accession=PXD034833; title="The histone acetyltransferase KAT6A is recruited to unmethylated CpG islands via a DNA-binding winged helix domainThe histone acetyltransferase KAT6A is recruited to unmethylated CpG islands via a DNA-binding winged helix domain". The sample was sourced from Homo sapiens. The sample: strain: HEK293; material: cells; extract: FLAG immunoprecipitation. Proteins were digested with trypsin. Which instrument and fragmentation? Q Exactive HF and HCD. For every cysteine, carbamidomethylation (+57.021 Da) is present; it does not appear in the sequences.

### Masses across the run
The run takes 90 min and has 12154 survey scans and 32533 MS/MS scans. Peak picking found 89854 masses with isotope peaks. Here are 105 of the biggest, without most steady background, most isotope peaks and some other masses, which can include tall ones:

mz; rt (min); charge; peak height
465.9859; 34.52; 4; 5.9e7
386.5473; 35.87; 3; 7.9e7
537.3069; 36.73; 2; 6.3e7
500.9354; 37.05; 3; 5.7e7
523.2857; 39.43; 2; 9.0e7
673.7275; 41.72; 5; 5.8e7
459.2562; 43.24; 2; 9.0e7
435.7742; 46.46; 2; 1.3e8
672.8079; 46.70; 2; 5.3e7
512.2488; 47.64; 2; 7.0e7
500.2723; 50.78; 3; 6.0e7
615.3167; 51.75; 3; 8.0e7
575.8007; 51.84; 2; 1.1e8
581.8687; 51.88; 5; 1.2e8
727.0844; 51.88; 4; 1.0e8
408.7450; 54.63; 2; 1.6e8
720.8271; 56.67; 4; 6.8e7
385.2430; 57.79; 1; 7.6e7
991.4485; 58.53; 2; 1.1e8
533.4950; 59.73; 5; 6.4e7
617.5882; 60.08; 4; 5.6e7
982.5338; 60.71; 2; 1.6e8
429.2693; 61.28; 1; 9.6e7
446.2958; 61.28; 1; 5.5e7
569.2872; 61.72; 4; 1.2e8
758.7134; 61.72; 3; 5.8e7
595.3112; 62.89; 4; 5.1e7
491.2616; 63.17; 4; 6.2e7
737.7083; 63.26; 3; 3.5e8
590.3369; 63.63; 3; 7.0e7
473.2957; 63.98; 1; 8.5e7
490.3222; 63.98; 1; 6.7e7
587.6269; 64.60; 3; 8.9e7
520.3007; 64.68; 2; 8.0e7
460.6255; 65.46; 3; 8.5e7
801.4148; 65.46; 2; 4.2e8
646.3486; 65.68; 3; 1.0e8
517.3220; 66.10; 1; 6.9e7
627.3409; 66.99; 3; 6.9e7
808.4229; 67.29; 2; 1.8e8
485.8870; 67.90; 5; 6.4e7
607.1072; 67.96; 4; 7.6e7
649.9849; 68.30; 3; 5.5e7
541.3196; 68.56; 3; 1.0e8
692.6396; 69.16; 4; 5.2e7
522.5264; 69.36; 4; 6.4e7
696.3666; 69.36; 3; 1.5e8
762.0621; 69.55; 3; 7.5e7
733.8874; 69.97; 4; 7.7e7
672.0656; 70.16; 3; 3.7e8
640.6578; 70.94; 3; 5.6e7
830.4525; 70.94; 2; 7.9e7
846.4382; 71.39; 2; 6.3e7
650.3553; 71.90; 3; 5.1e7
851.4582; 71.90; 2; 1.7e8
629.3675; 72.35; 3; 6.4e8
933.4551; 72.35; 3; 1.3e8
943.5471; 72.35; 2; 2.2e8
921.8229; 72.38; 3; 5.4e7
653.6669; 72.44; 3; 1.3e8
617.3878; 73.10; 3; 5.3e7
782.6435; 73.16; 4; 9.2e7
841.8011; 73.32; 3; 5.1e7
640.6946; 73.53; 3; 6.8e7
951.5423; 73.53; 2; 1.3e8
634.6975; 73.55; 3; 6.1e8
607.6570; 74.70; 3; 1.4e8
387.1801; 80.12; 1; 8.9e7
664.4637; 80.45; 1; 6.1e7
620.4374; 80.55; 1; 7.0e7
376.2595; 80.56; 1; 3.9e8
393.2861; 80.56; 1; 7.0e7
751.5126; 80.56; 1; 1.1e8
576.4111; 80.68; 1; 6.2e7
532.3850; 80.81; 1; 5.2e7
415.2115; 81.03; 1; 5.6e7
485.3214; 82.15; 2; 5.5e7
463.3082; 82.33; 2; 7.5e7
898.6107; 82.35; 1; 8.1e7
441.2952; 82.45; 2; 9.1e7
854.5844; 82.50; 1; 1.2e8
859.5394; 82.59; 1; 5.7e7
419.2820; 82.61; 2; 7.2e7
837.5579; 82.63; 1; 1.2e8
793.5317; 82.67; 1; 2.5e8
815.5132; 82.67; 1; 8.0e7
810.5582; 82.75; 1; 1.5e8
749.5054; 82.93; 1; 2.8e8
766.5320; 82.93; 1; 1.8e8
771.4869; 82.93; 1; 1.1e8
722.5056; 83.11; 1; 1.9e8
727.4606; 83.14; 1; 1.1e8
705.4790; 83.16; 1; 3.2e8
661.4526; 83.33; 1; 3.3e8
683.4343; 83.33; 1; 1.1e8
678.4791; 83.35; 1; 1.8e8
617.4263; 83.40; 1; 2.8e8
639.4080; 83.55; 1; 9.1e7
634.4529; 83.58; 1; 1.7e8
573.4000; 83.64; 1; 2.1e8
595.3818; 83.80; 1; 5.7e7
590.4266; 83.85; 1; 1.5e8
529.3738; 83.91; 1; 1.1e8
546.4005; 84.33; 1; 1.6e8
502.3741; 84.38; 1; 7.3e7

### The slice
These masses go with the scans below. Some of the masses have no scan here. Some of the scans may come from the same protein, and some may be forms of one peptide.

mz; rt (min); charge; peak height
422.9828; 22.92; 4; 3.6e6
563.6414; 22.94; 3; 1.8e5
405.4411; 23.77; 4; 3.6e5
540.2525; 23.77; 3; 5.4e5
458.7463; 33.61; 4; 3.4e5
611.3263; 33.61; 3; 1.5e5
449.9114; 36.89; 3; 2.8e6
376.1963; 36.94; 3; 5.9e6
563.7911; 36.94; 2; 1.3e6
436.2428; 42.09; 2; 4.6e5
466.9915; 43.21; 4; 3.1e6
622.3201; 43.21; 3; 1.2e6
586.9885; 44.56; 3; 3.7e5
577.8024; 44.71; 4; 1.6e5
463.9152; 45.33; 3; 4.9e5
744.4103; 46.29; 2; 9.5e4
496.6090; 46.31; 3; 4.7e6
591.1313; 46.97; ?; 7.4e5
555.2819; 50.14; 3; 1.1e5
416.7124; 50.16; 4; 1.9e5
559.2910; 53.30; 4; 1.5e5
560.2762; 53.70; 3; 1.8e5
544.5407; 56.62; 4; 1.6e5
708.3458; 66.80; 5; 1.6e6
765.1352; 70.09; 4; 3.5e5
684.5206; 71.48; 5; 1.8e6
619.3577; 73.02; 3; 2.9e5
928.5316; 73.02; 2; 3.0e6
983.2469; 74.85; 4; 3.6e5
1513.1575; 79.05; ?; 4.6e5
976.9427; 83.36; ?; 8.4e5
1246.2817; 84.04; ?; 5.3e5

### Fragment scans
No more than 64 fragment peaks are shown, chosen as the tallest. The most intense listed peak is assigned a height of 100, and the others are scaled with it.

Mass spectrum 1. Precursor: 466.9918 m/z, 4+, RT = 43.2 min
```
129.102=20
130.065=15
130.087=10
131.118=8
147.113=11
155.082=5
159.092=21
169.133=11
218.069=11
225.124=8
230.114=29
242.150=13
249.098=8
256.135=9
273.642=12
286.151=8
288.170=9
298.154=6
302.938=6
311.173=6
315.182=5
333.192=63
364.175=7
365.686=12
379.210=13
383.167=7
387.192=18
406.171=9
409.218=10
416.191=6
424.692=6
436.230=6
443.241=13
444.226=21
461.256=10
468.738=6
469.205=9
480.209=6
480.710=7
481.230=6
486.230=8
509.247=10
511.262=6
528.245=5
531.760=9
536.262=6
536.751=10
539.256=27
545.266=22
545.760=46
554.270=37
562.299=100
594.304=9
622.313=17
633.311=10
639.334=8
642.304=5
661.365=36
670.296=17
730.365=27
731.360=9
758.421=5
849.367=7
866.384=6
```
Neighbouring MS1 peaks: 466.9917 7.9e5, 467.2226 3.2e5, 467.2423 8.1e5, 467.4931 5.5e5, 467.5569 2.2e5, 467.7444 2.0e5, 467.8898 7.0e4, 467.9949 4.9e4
Interpretation: IQHGWKEGNGPVTQWK [confident, 99%]
Source protein: Spindlin-1 (SPIN1, Q9Y657)
Fragment ions:
  129.10 y1-H2O
  130.09 y1-NH3
  147.11 y1
  155.08 GP internal
  159.09 W immonium
  225.12 b2-NH3
  230.11 TQ internal
  242.15 b2
  315.18 y2-H2O
  333.19 y2
  379.21 b3
  416.19 TQW internal
  436.23 b4
  443.24 y3-H2O
  444.23 y3-NH3
  461.26 y3
  468.74 b8++
  545.27 y4-NH3
  545.76 b10-NH3++
  554.27 b10++
  562.30 y4
  622.31 b5
  661.37 y5
  758.42 y6

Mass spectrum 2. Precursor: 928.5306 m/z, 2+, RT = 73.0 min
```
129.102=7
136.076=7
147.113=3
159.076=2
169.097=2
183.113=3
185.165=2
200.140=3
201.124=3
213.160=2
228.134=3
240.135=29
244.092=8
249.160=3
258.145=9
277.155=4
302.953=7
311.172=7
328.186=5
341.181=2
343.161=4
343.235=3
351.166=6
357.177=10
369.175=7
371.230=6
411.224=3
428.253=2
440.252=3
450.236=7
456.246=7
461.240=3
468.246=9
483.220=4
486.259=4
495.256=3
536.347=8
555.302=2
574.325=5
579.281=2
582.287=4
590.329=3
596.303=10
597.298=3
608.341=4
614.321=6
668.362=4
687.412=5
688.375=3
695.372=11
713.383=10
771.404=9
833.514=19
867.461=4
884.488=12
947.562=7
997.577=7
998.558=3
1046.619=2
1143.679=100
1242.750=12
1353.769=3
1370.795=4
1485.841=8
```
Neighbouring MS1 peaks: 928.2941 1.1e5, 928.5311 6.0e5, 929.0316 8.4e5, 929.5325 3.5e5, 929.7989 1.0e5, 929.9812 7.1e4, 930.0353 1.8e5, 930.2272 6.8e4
Interpretation: GTVLDQVPVNPSLYLIK [confident, 99%]
Source protein: Spindlin-1 (SPIN1, Q9Y657) (or a close relative)
Fragment ions:
  129.10 y1-H2O
  136.08 Y immonium
  147.11 y1
  159.08 b2
  183.11 TV-H2O internal
  185.17 VL-CO internal
  200.14 QV-CO internal
  201.12 TV internal
  213.16 VL internal
  228.13 QV internal
  240.14 b3-H2O
  244.09 DQ internal
  249.16 LY-CO internal
  258.15 b3
  277.16 LY internal
  311.17 PVN internal
  328.19 VLD internal
  343.16 DQV internal
  343.24 a4
  357.18 LDQ internal
  371.23 b4
  456.25 VLDQ internal
  461.24 PSLY internal
  468.25 b5-H2O
  486.26 b5
  495.26 PVNPS internal
  536.35 y4
  574.33 PSLYL internal
  596.30 b6-H2O
  597.30 b6-NH3
  608.34 PVNPSL internal
  614.32 b6
  687.41 PSLYLI internal
  695.37 b7-H2O
  713.38 b7
  833.51 y7
  947.56 y8
  1046.62 y9
  1143.68 y10
  1242.75 y11
  1353.77 y12-NH3
  1370.80 y12
  1485.84 y13

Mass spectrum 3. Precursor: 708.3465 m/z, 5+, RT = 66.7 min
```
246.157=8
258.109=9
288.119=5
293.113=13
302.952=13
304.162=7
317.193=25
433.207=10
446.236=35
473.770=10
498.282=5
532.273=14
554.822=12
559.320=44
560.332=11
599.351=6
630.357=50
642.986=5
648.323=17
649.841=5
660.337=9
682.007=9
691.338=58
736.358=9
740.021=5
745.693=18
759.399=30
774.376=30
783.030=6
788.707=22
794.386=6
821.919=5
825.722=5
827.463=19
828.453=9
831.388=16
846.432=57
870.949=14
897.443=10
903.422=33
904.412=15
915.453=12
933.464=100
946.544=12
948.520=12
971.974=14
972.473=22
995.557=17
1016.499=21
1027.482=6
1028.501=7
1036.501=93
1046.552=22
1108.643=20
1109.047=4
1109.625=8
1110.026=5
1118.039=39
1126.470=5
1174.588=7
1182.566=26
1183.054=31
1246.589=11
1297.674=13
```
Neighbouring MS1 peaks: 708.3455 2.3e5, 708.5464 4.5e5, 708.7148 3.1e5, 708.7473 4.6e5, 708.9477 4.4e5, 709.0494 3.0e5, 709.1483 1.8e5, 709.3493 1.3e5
Interpretation: KKAKVDEFPLCGHMVSDEYEQLSSEALEAAR [confident, 99%]
Source protein: Large ribosomal subunit protein uL16 (RPL10, P27635)
Fragment ions:
  246.16 y2
  258.11 EQ internal
  288.12 SEA internal
  293.11 EY internal
  317.19 y3
  446.24 y4
  473.77 b8++
  559.32 y5
  630.36 y6
  648.32 b17+++
  649.84 b11-H2O++
  691.34 b18+++
  745.69 b19+++
  759.40 y7
  788.71 b20+++
  831.39 b21+++
  846.43 y8
  870.95 b15++
  915.45 y9-H2O
  933.46 y9
  946.54 b8
  971.97 b17++
  972.47 b17++ iso1
  1027.48 b18-H2O++
  1036.50 b18++
  1046.55 y10
  1118.04 b19++
  1182.57 b20++
  1246.59 b21++

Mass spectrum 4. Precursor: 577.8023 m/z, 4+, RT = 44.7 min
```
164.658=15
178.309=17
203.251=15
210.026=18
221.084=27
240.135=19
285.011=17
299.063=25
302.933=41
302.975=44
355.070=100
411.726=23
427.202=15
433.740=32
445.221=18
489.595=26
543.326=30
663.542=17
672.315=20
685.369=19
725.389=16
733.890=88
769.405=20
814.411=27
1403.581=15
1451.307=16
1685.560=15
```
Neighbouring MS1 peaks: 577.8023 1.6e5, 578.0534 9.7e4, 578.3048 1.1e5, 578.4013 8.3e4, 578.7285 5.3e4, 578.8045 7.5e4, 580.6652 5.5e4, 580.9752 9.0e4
Interpretation: EKADEVVAPGQEKISSLSGAHR [tentative, 60%]
Source protein: Probable ATP-dependent RNA helicase DHX37 (DHX37, Q8IY37), if the peptide is right
Fragment ions:
  240.14 b2-H2O
  489.60 y14+++
  672.32 b6
  685.37 y13++
  725.39 y14-NH3++
  733.89 y14++
  769.41 y15++
  814.41 y8

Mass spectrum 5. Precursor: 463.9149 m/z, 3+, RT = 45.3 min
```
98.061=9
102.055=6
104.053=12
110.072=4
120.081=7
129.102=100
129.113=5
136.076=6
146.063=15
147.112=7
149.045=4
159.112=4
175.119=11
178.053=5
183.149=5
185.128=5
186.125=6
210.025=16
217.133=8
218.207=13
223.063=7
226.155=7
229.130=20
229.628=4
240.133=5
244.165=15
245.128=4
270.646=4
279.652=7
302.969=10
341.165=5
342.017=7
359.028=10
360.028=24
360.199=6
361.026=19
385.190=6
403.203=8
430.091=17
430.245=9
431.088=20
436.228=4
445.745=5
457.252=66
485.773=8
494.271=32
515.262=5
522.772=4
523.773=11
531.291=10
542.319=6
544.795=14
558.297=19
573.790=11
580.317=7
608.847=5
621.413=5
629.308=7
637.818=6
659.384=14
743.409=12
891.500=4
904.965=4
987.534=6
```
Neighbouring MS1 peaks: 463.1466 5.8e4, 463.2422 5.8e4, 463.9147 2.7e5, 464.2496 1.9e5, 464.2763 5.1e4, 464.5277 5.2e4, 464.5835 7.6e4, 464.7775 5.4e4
Interpretation: (ac)-MKTPFGKTPGQR [confident, 98%]
Source protein: Spindlin-1 (SPIN1, Q9Y657)
Fragment ions:
  104.05 M immonium
  120.08 F immonium
  129.11 R immonium
  146.06 a1
  175.12 y1
  229.13 y4++
  270.65 y5-H2O++
  279.65 y5++
  360.20 y3
  385.19 b3-H2O
  403.20 b3
  430.25 PFGK internal
  445.75 y8++
  457.25 y4
  494.27 y9++
  531.29 PFGKT internal
  544.80 y10++
  558.30 y5
  608.85 y11++
  629.31 b5-H2O
  743.41 y7
  987.53 y9

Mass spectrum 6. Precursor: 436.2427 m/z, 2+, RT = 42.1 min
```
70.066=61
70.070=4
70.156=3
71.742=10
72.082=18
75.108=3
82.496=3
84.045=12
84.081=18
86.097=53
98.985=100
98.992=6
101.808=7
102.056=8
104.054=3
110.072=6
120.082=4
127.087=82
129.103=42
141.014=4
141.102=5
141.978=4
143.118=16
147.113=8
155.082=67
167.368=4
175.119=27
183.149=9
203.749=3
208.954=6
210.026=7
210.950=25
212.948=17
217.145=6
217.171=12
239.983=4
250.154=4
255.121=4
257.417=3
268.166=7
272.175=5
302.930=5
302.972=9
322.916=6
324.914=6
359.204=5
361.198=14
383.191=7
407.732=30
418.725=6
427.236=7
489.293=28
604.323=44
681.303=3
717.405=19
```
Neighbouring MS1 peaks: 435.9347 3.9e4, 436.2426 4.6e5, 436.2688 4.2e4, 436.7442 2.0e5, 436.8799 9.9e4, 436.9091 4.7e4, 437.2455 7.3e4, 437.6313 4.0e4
Interpretation: GPLDKWR [confident, 99%]
Source protein: Large ribosomal subunit protein uL16 (RPL10, P27635) (or a close relative)
Fragment ions:
  70.07 P immonium
  84.08 K-NH3 immonium
  86.10 L/I immonium
  127.09 a2
  155.08 b2
  175.12 y1
  250.15 b3-H2O
  268.17 b3
  359.20 y5++
  361.20 y2
  383.19 b4
  407.73 y6++
  427.24 parent-H2O++
  489.29 y3
  604.32 y4
  717.41 y5

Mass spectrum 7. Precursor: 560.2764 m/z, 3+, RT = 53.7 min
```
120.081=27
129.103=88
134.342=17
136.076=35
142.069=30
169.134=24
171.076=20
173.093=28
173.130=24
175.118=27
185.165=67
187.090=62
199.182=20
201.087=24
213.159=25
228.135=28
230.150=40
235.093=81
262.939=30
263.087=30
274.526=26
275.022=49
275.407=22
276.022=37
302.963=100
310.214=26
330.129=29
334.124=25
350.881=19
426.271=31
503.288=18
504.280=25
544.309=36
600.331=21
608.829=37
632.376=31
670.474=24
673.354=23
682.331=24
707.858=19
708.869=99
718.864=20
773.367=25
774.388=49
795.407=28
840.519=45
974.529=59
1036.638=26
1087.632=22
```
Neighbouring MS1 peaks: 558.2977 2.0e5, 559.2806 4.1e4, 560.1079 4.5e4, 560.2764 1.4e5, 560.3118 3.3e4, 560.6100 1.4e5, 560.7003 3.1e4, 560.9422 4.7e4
Interpretation: MMAEELNLDKETVR [confident, 99%]
Source protein: Protein GVQW3 (GVQW3, Q3ZCU0)
Fragment ions:
  175.12 y1
  235.09 a2
  263.09 b2
  330.13 AEE internal
  334.12 b3
  504.28 y4
  544.31 y9++
  608.83 y10++
  632.38 y5
  673.35 y11++
  708.87 y12++
  774.39 y13++
  974.53 y8

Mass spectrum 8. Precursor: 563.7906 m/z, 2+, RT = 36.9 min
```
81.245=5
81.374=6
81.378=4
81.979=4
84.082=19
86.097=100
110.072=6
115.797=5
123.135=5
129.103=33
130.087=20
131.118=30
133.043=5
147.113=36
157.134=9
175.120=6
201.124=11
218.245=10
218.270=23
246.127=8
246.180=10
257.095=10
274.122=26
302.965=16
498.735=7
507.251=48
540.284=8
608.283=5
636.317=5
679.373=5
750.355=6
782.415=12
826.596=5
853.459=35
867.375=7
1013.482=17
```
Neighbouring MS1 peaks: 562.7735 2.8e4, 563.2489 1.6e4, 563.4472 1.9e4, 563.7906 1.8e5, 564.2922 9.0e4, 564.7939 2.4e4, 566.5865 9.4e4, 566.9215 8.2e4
Interpretation: ICANKYMVK [confident, 99%]
Source protein: Large ribosomal subunit protein uL16 (RPL10, P27635) (or a close relative)
Fragment ions:
  84.08 K-NH3 immonium
  86.10 L/I immonium
  129.10 y1-H2O
  130.09 y1-NH3
  133.04 C(cam) immonium
  147.11 y1
  246.13 a2
  246.18 y2
  274.12 b2
  498.74 y8-NH3++
  507.25 y8++
  540.28 y4
  750.36 b6
  782.42 y6
  853.46 y7
  1013.48 y8

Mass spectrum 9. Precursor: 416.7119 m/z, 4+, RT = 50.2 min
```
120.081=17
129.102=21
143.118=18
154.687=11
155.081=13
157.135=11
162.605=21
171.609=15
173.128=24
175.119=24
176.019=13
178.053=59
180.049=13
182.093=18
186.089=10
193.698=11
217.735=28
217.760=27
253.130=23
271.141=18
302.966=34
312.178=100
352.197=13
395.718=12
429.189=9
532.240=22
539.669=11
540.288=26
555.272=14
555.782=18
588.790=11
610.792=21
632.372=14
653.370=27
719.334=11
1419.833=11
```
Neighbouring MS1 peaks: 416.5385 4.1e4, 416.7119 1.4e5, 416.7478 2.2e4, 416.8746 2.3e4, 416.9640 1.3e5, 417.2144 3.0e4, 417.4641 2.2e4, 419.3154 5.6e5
Interpretation: QAAVGQGDFHLLDHR [confident, 99%]
Source protein: Protein SCO2 homolog, mitochondrial (SCO2, O43819)
Fragment ions:
  120.08 F immonium
  175.12 y1
  182.09 b2-H2O
  186.09 GQ internal
  253.13 b3-H2O
  271.14 b3
  312.18 y2
  352.20 b4-H2O
  395.72 y6++
  540.29 y4
  555.27 y9++
  610.79 y10-NH3++
  653.37 y5

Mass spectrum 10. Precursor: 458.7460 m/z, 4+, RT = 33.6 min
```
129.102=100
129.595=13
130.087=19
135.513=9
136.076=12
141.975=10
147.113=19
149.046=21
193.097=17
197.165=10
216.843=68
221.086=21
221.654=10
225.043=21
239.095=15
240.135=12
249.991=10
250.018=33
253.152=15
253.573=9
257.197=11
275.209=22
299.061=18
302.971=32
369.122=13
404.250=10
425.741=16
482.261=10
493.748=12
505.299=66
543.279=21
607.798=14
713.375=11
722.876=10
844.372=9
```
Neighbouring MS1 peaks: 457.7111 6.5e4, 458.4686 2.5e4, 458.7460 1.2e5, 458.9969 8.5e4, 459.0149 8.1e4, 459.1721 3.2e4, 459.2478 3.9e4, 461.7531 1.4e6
Interpretation: KIEQVDKEDEITEKK [confident, 99%]
Source protein: Nucleolar protein 58 (NOP58, Q9Y2X3)
Fragment ions:
  129.10 y1-H2O
  129.60 y2-NH3++
  130.09 y1-NH3
  147.11 y1
  253.15 y4++
  257.20 y2-H2O
  275.21 y2
  404.25 y3
  482.26 b4-NH3
  505.30 y4
  543.28 b9++
  607.80 b10++
  713.38 b6

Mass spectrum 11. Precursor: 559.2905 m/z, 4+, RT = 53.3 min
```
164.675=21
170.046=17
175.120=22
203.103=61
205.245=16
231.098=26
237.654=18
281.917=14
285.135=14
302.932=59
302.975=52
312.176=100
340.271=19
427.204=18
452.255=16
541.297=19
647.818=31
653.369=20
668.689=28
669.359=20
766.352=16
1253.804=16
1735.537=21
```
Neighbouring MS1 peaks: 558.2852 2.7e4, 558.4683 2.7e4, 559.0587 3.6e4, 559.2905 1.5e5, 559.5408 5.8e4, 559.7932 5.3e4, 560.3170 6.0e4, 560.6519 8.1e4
Against scan 9, this peptide measures about 570.31 Da heavier. The peaks in common include scan 9's y1, y2 and y5.
Interpretation: TEALRQAAVGQGDFHLLDHR [fairly confident, 90%]
Source protein: Protein SCO2 homolog, mitochondrial (SCO2, O43819)
Fragment ions:
  175.12 y1
  203.10 a2
  231.10 b2
  285.14 FH internal
  312.18 y2
  427.20 y3
  647.82 y11++
  653.37 y5
  668.69 y18+++

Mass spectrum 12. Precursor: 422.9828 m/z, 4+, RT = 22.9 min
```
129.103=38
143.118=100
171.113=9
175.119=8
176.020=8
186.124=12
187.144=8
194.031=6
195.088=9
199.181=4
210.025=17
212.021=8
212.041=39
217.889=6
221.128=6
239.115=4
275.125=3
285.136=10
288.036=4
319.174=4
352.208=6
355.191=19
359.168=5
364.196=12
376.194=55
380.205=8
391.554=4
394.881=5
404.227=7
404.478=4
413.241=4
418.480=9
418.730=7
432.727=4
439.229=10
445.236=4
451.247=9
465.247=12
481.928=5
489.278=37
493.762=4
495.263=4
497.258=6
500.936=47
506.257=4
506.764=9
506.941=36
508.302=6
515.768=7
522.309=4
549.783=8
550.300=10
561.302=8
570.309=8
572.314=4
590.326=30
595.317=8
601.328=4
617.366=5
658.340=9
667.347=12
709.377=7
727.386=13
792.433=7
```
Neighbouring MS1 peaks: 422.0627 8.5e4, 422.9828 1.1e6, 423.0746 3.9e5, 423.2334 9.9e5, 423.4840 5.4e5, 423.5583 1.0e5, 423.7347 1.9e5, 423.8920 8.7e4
Interpretation: GLGKGHKFHHTIGGSR [confident, 99%]
Source protein: Large ribosomal subunit protein eL15 (RPL15, P61313)
Fragment ions:
  143.12 a2
  171.11 b2
  175.12 y1
  186.12 GK internal
  195.09 GH internal
  239.12 HT internal
  275.13 HH internal
  285.14 FH internal
  319.17 y3
  355.19 y7-H2O++
  359.17 y4-NH3
  364.20 y7++
  376.19 y4
  380.21 GKGH internal
  413.24 b8++
  418.48 parent-H2O++++
  418.73 parent-NH3++++
  432.73 y8++
  445.24 y12+++
  489.28 y5
  497.26 y9-H2O++
  506.26 y9++
  506.94 y14+++
  561.30 y10-H2O++
  570.31 y10++
  572.31 y6-H2O
  590.33 y6
  658.34 y12-H2O++
  667.35 y12++
  709.38 y7-H2O
  727.39 y7

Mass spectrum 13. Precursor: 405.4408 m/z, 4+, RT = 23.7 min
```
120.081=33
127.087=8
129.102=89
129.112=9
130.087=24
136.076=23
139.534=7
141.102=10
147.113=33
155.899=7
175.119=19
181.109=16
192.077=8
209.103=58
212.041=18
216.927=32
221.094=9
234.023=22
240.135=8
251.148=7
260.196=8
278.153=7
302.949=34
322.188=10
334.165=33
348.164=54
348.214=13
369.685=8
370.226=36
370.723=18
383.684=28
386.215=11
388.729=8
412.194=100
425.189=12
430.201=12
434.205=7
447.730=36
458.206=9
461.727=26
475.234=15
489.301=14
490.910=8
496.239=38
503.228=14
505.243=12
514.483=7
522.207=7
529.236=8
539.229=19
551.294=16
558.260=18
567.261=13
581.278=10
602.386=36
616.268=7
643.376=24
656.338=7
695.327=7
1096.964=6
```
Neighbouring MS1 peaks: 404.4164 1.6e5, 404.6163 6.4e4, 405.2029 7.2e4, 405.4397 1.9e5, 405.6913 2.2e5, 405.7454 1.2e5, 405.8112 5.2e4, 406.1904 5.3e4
Interpretation: SRADAGHAGVSANM(ox)MK [fairly confident, 85%]; alternatively SRADAGHAGVSANMM(ox)K [doubtful, 15%]
Source protein: Spindlin-1 (SPIN1, Q9Y657)
Fragment ions (first sequence):
  129.10 y1-H2O
  129.11 R immonium
  130.09 y1-NH3
  147.11 y1
  278.15 y2
  348.16 b7++
  383.68 b8++
  412.19 b9++
  425.19 y3
  430.20 b4
  461.73 b10++
  475.23 y4-CH4SO
  496.24 b11-H2O++
  505.24 b11++
  522.21 y4-NH3
  539.23 y4
  558.26 b6
  695.33 b7

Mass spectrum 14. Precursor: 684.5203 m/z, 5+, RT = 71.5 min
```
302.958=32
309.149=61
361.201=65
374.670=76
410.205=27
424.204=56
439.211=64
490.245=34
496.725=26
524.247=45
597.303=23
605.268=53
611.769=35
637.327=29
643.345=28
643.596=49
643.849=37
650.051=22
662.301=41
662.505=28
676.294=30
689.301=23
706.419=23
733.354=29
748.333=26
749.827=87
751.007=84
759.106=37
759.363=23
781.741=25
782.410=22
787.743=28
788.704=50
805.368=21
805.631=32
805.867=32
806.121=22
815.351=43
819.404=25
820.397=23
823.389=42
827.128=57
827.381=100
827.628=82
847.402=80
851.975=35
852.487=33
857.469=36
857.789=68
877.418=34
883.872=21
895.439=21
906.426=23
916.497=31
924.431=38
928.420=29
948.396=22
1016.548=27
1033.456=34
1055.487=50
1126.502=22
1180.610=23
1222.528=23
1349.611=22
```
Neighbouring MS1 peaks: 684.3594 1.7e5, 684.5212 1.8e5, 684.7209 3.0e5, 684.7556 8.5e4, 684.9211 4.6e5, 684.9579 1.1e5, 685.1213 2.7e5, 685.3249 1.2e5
Interpretation: ISDAHLADTMIGKAVEHMFETEDGSKDEWR [confident, 99%]
Source protein: Spindlin-1 (SPIN1, Q9Y657)
Fragment ions:
  361.20 y2
  439.21 y7++
  490.25 y3
  496.73 y8++
  524.25 b5
  597.30 b17+++
  605.27 y4
  611.77 y10++
  637.33 b6
  676.29 y11++
  689.30 y17+++
  733.35 y5
  749.83 y12++
  751.01 y19+++
  788.70 y20+++
  805.37 b8-H2O
  815.35 y13++
  820.40 y6
  823.39 b8
  877.42 y7
  883.87 y14++
  895.44 b17++
  906.43 b9-H2O
  924.43 b9
  948.40 y15++
  1033.46 y17++
  1055.49 b10
  1222.53 y10

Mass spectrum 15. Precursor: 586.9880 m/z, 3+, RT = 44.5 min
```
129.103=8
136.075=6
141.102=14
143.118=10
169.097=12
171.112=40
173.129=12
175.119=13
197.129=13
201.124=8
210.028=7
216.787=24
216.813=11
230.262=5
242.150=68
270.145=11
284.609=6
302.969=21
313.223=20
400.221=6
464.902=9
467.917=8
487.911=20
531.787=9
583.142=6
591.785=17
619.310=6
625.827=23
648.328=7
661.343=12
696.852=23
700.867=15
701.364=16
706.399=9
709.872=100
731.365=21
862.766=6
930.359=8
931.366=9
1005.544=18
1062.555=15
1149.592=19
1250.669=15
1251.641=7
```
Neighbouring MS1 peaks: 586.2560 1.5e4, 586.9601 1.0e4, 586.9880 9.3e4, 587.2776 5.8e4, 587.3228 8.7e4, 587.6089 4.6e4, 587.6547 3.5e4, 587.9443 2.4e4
Interpretation: LGAVPATSGPTTFKQQR [confident, 99%]
Source protein: Zinc finger protein 512 (ZNF512, Q96ME7)
Fragment ions:
  141.10 PA-CO internal
  143.12 a2
  169.10 PA internal
  171.11 b2
  175.12 y1
  197.13 VP internal
  242.15 b3
  270.15 PAT internal
  531.79 y9++
  625.83 y11++
  661.34 y12++
  700.87 y13-H2O++
  701.36 y13-NH3++
  706.40 y5
  709.87 y13++
  1005.54 y8
  1149.59 y10

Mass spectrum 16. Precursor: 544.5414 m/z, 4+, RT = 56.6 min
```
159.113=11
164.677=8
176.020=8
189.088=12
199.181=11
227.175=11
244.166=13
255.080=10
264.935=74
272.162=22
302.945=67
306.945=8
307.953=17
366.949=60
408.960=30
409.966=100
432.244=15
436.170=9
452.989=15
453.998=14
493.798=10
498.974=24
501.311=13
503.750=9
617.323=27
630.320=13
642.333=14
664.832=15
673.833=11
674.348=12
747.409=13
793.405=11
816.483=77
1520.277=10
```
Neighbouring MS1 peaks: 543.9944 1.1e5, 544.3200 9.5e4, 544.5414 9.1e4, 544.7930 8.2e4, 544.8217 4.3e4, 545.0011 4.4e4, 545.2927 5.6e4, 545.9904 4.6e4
Interpretation: DTPKYGLIYHASLVGQTSPK [fairly confident, 90%]
Source protein: Nucleolar protein 58 (NOP58, Q9Y2X3)
Fragment ions:
  189.09 a2
  244.17 y2
  432.24 y4
  617.32 y6
  630.32 b11++
  664.83 b12-H2O++
  673.83 b12++

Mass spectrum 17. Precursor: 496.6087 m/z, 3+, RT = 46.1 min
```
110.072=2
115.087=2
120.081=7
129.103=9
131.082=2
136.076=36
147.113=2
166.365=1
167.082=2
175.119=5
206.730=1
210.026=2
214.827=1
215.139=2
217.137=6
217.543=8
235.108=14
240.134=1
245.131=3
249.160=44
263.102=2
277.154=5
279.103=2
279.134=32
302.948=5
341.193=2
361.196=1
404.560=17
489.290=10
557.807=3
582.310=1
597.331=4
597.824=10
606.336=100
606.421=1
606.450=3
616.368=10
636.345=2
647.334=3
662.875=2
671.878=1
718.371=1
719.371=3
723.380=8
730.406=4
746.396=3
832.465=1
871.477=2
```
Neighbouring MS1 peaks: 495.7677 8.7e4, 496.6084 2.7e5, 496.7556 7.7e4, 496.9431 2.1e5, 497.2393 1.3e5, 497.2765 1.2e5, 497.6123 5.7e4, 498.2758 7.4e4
Against scan 6, the neutral mass is about 616.33 Da heavier. Shared peaks include scan 6's y1, y2 and y3.
Interpretation: YIPSRGPLDKWR [confident, 99%]
Source protein: Large ribosomal subunit protein uL16 (RPL10, P27635)
Fragment ions:
  136.08 Y immonium
  175.12 y1
  249.16 a2
  277.15 b2
  341.19 PSR internal
  361.20 y2
  404.56 y10+++
  489.29 y3
  557.81 y9++
  597.33 y10-H2O++
  597.82 y10-NH3++
  606.34 y10++
  662.88 y11++
  871.48 y7

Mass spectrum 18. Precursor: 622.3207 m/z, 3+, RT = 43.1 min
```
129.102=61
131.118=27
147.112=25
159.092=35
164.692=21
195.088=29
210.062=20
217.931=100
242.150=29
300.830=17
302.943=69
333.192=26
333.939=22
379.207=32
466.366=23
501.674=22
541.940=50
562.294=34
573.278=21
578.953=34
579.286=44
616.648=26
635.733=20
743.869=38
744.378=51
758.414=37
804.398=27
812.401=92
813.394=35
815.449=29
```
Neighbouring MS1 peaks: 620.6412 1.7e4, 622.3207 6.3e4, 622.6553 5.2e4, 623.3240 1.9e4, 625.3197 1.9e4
The same neutral mass as scan 1, at another charge and at about the same time. Recurring here: that scan's b2, b3, y1, y2, y4 and y6.
Interpretation: IQHGWKEGNGPVTQWK [fairly confident, 90%]
Source protein: Spindlin-1 (SPIN1, Q9Y657)
Fragment ions:
  129.10 y1-H2O
  147.11 y1
  159.09 W immonium
  242.15 b2
  333.19 y2
  379.21 b3
  541.94 y14+++
  562.29 y4
  616.65 parent-NH3+++
  743.87 y13++
  758.41 y6
  812.40 y14++
  815.45 y7

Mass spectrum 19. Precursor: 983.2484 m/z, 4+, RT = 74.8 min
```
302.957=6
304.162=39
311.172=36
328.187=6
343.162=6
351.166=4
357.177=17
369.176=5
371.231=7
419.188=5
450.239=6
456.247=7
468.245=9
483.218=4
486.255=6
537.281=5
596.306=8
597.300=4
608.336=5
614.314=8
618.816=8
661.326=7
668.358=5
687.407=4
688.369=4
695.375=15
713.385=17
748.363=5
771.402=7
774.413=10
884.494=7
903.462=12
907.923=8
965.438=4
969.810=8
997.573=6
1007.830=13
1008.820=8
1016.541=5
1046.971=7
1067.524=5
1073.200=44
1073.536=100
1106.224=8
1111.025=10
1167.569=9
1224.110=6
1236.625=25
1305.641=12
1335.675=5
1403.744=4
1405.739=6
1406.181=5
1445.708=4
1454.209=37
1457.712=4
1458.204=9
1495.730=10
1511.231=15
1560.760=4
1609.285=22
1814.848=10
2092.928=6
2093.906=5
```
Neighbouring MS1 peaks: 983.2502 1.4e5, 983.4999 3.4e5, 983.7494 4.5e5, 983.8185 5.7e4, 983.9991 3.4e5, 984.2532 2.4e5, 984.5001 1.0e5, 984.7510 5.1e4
Compared with scan 2, this peptide measures about 2073.92 Da heavier. Shared peaks include that scan's b4, b5, b6 and b7.
Interpretation: GTVLDQVPVNPSLYLIKYDGFDCVYGLELNKDER [confident, 99%]
Source protein: Spindlin-1 (SPIN1, Q9Y657)
Fragment ions:
  304.16 y2
  311.17 PVN internal
  328.19 VLD internal
  343.16 DQV internal
  357.18 LDQ internal
  371.23 b4
  419.19 y3
  456.25 VLDQ internal
  468.25 b5-H2O
  486.26 b5
  537.28 y9++
  596.31 b6-H2O
  608.34 PVNPSL internal
  614.31 b6
  618.82 y10++
  661.33 y5
  668.36 y11++
  687.41 PSLYLI internal
  695.38 b7-H2O
  713.39 b7
  748.36 y12++
  774.41 y6
  903.46 y7
  907.92 y15++
  965.44 y16++
  969.81 y24+++
  1007.83 y25+++
  1016.54 y8
  1046.97 y17++
  1073.20 y27+++
  1073.54 y27+++ iso1
  1106.22 y28+++
  1111.03 y18++
  1167.57 y19++
  1224.11 y20++
  1236.63 y10
  1305.64 y21++
  1335.68 y11
  1445.71 y24-NH3++
  1454.21 y24++
  1457.71 b26++
  1458.20 b26++ iso1
  1495.73 y12
  1511.23 y25++
  1560.76 y26++
  1609.29 y27++
  1814.85 y15
  2092.93 y17

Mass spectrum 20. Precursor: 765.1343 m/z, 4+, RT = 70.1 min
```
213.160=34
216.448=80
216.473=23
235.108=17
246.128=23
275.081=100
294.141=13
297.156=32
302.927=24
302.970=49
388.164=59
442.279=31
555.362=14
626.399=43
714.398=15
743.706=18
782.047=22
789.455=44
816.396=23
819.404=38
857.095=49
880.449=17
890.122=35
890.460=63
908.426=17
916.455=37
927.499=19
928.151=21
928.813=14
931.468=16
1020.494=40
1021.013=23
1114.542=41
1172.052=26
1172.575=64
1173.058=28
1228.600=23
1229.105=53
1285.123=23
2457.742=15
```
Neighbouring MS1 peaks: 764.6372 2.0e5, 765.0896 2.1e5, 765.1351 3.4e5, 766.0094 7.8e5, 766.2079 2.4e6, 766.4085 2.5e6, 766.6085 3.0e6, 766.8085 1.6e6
Interpretation: not identified

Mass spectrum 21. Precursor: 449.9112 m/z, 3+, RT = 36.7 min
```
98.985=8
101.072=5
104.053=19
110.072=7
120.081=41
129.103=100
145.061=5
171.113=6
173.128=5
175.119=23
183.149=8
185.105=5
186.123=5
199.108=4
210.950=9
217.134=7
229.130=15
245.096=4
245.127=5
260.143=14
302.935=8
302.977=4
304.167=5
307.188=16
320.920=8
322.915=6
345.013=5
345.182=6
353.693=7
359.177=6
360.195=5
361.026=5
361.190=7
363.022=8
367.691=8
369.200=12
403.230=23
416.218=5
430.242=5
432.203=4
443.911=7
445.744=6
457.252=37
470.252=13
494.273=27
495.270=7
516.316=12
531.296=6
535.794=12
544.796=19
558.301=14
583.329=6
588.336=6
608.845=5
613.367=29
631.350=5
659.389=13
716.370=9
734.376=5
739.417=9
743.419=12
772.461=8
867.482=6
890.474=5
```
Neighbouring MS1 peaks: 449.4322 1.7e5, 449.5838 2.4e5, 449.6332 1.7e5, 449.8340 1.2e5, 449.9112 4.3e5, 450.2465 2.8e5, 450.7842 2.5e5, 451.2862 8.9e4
Against scan 5, the neutral mass is about 42.01 Da lighter. Recurring here: that scan's y4, y4++, y5, y7, y8++, y9++, y10++ and y11++. Moved by the same mass: scan 5's b3 to 361.19.
Interpretation: MKTPFGKTPGQR [confident, 99%]
Source protein: Spindlin-1 (SPIN1, Q9Y657)
Fragment ions:
  101.07 Q immonium
  104.05 M immonium
  120.08 F immonium
  175.12 y1
  229.13 y4++
  260.14 b2
  360.20 y3
  361.19 b3
  430.24 PFGK internal
  443.91 parent-H2O+++
  445.74 y8++
  457.25 y4
  494.27 y9++
  531.30 PFGKT internal
  535.79 y10-H2O++
  544.80 y10++
  558.30 y5
  608.85 y11++
  743.42 y7

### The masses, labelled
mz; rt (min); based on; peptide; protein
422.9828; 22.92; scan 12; GLGKGHKFHHTIGGSR; RPL15
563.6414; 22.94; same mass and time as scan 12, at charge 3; GLGKGHKFHHTIGGSR; RPL15
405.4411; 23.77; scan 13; SRADAGHAGVSANM(ox)MK (site uncertain); SPIN1
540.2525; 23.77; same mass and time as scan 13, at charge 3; SRADAGHAGVSANM(ox)MK (site uncertain); SPIN1
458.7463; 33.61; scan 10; KIEQVDKEDEITEKK; NOP58
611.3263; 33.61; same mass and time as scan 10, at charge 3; KIEQVDKEDEITEKK; NOP58
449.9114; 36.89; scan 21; MKTPFGKTPGQR; SPIN1
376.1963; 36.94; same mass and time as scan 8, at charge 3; ICANKYMVK; RPL10 (or a close relative)
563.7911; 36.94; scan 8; ICANKYMVK; RPL10 (or a close relative)
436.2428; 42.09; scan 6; GPLDKWR; RPL10 (or a close relative)
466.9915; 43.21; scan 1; IQHGWKEGNGPVTQWK; SPIN1
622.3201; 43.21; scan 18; IQHGWKEGNGPVTQWK; SPIN1
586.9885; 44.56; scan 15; LGAVPATSGPTTFKQQR; ZNF512
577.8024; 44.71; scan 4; EKADEVVAPGQEKISSLSGAHR (uncertain); DHX37, if the peptide is right
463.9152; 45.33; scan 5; (ac)-MKTPFGKTPGQR; SPIN1
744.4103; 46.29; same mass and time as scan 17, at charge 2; YIPSRGPLDKWR; RPL10
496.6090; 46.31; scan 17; YIPSRGPLDKWR; RPL10
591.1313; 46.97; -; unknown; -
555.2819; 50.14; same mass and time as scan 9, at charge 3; QAAVGQGDFHLLDHR; SCO2
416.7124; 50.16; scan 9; QAAVGQGDFHLLDHR; SCO2
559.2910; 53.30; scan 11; TEALRQAAVGQGDFHLLDHR; SCO2
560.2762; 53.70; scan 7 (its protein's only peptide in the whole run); MMAEELNLDKETVR; GVQW3 (rests on one peptide)
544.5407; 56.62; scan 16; DTPKYGLIYHASLVGQTSPK; NOP58
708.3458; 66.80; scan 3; KKAKVDEFPLCGHMVSDEYEQLSSEALEAAR; RPL10
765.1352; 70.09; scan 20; unknown; -
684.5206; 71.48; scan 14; ISDAHLADTMIGKAVEHMFETEDGSKDEWR; SPIN1
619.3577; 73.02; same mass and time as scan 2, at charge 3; GTVLDQVPVNPSLYLIK; SPIN1 (or a close relative)
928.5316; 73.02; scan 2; GTVLDQVPVNPSLYLIK; SPIN1 (or a close relative)
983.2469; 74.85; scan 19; GTVLDQVPVNPSLYLIKYDGFDCVYGLELNKDER; SPIN1
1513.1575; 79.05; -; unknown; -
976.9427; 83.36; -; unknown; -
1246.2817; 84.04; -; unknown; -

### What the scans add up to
- Scans 1, 2, 5, 13, 14, 18, 19 and 21: 6 peptides of Spindlin-1 (SPIN1, Q9Y657). These scans cover residues 1-28, 58-107 and 123-152 of its 262 residues. 1 of the peptides could also come from a close relative.
- Scans 3, 6, 8 and 17: 4 peptides of Large ribosomal subunit protein uL16 (RPL10, P27635). These scans cover residues 39-78 and 199-210 of its 214 residues. 2 of the peptides could also come from a close relative.
- Scans 9 and 11: 2 peptides of Protein SCO2 homolog, mitochondrial (SCO2, O43819). These scans cover residues 91-110 of its 266 residues.
- Scans 10 and 16: 2 peptides of Nucleolar protein 58 (NOP58, Q9Y2X3). These scans cover residues 334-353 and 444-458 of its 529 residues.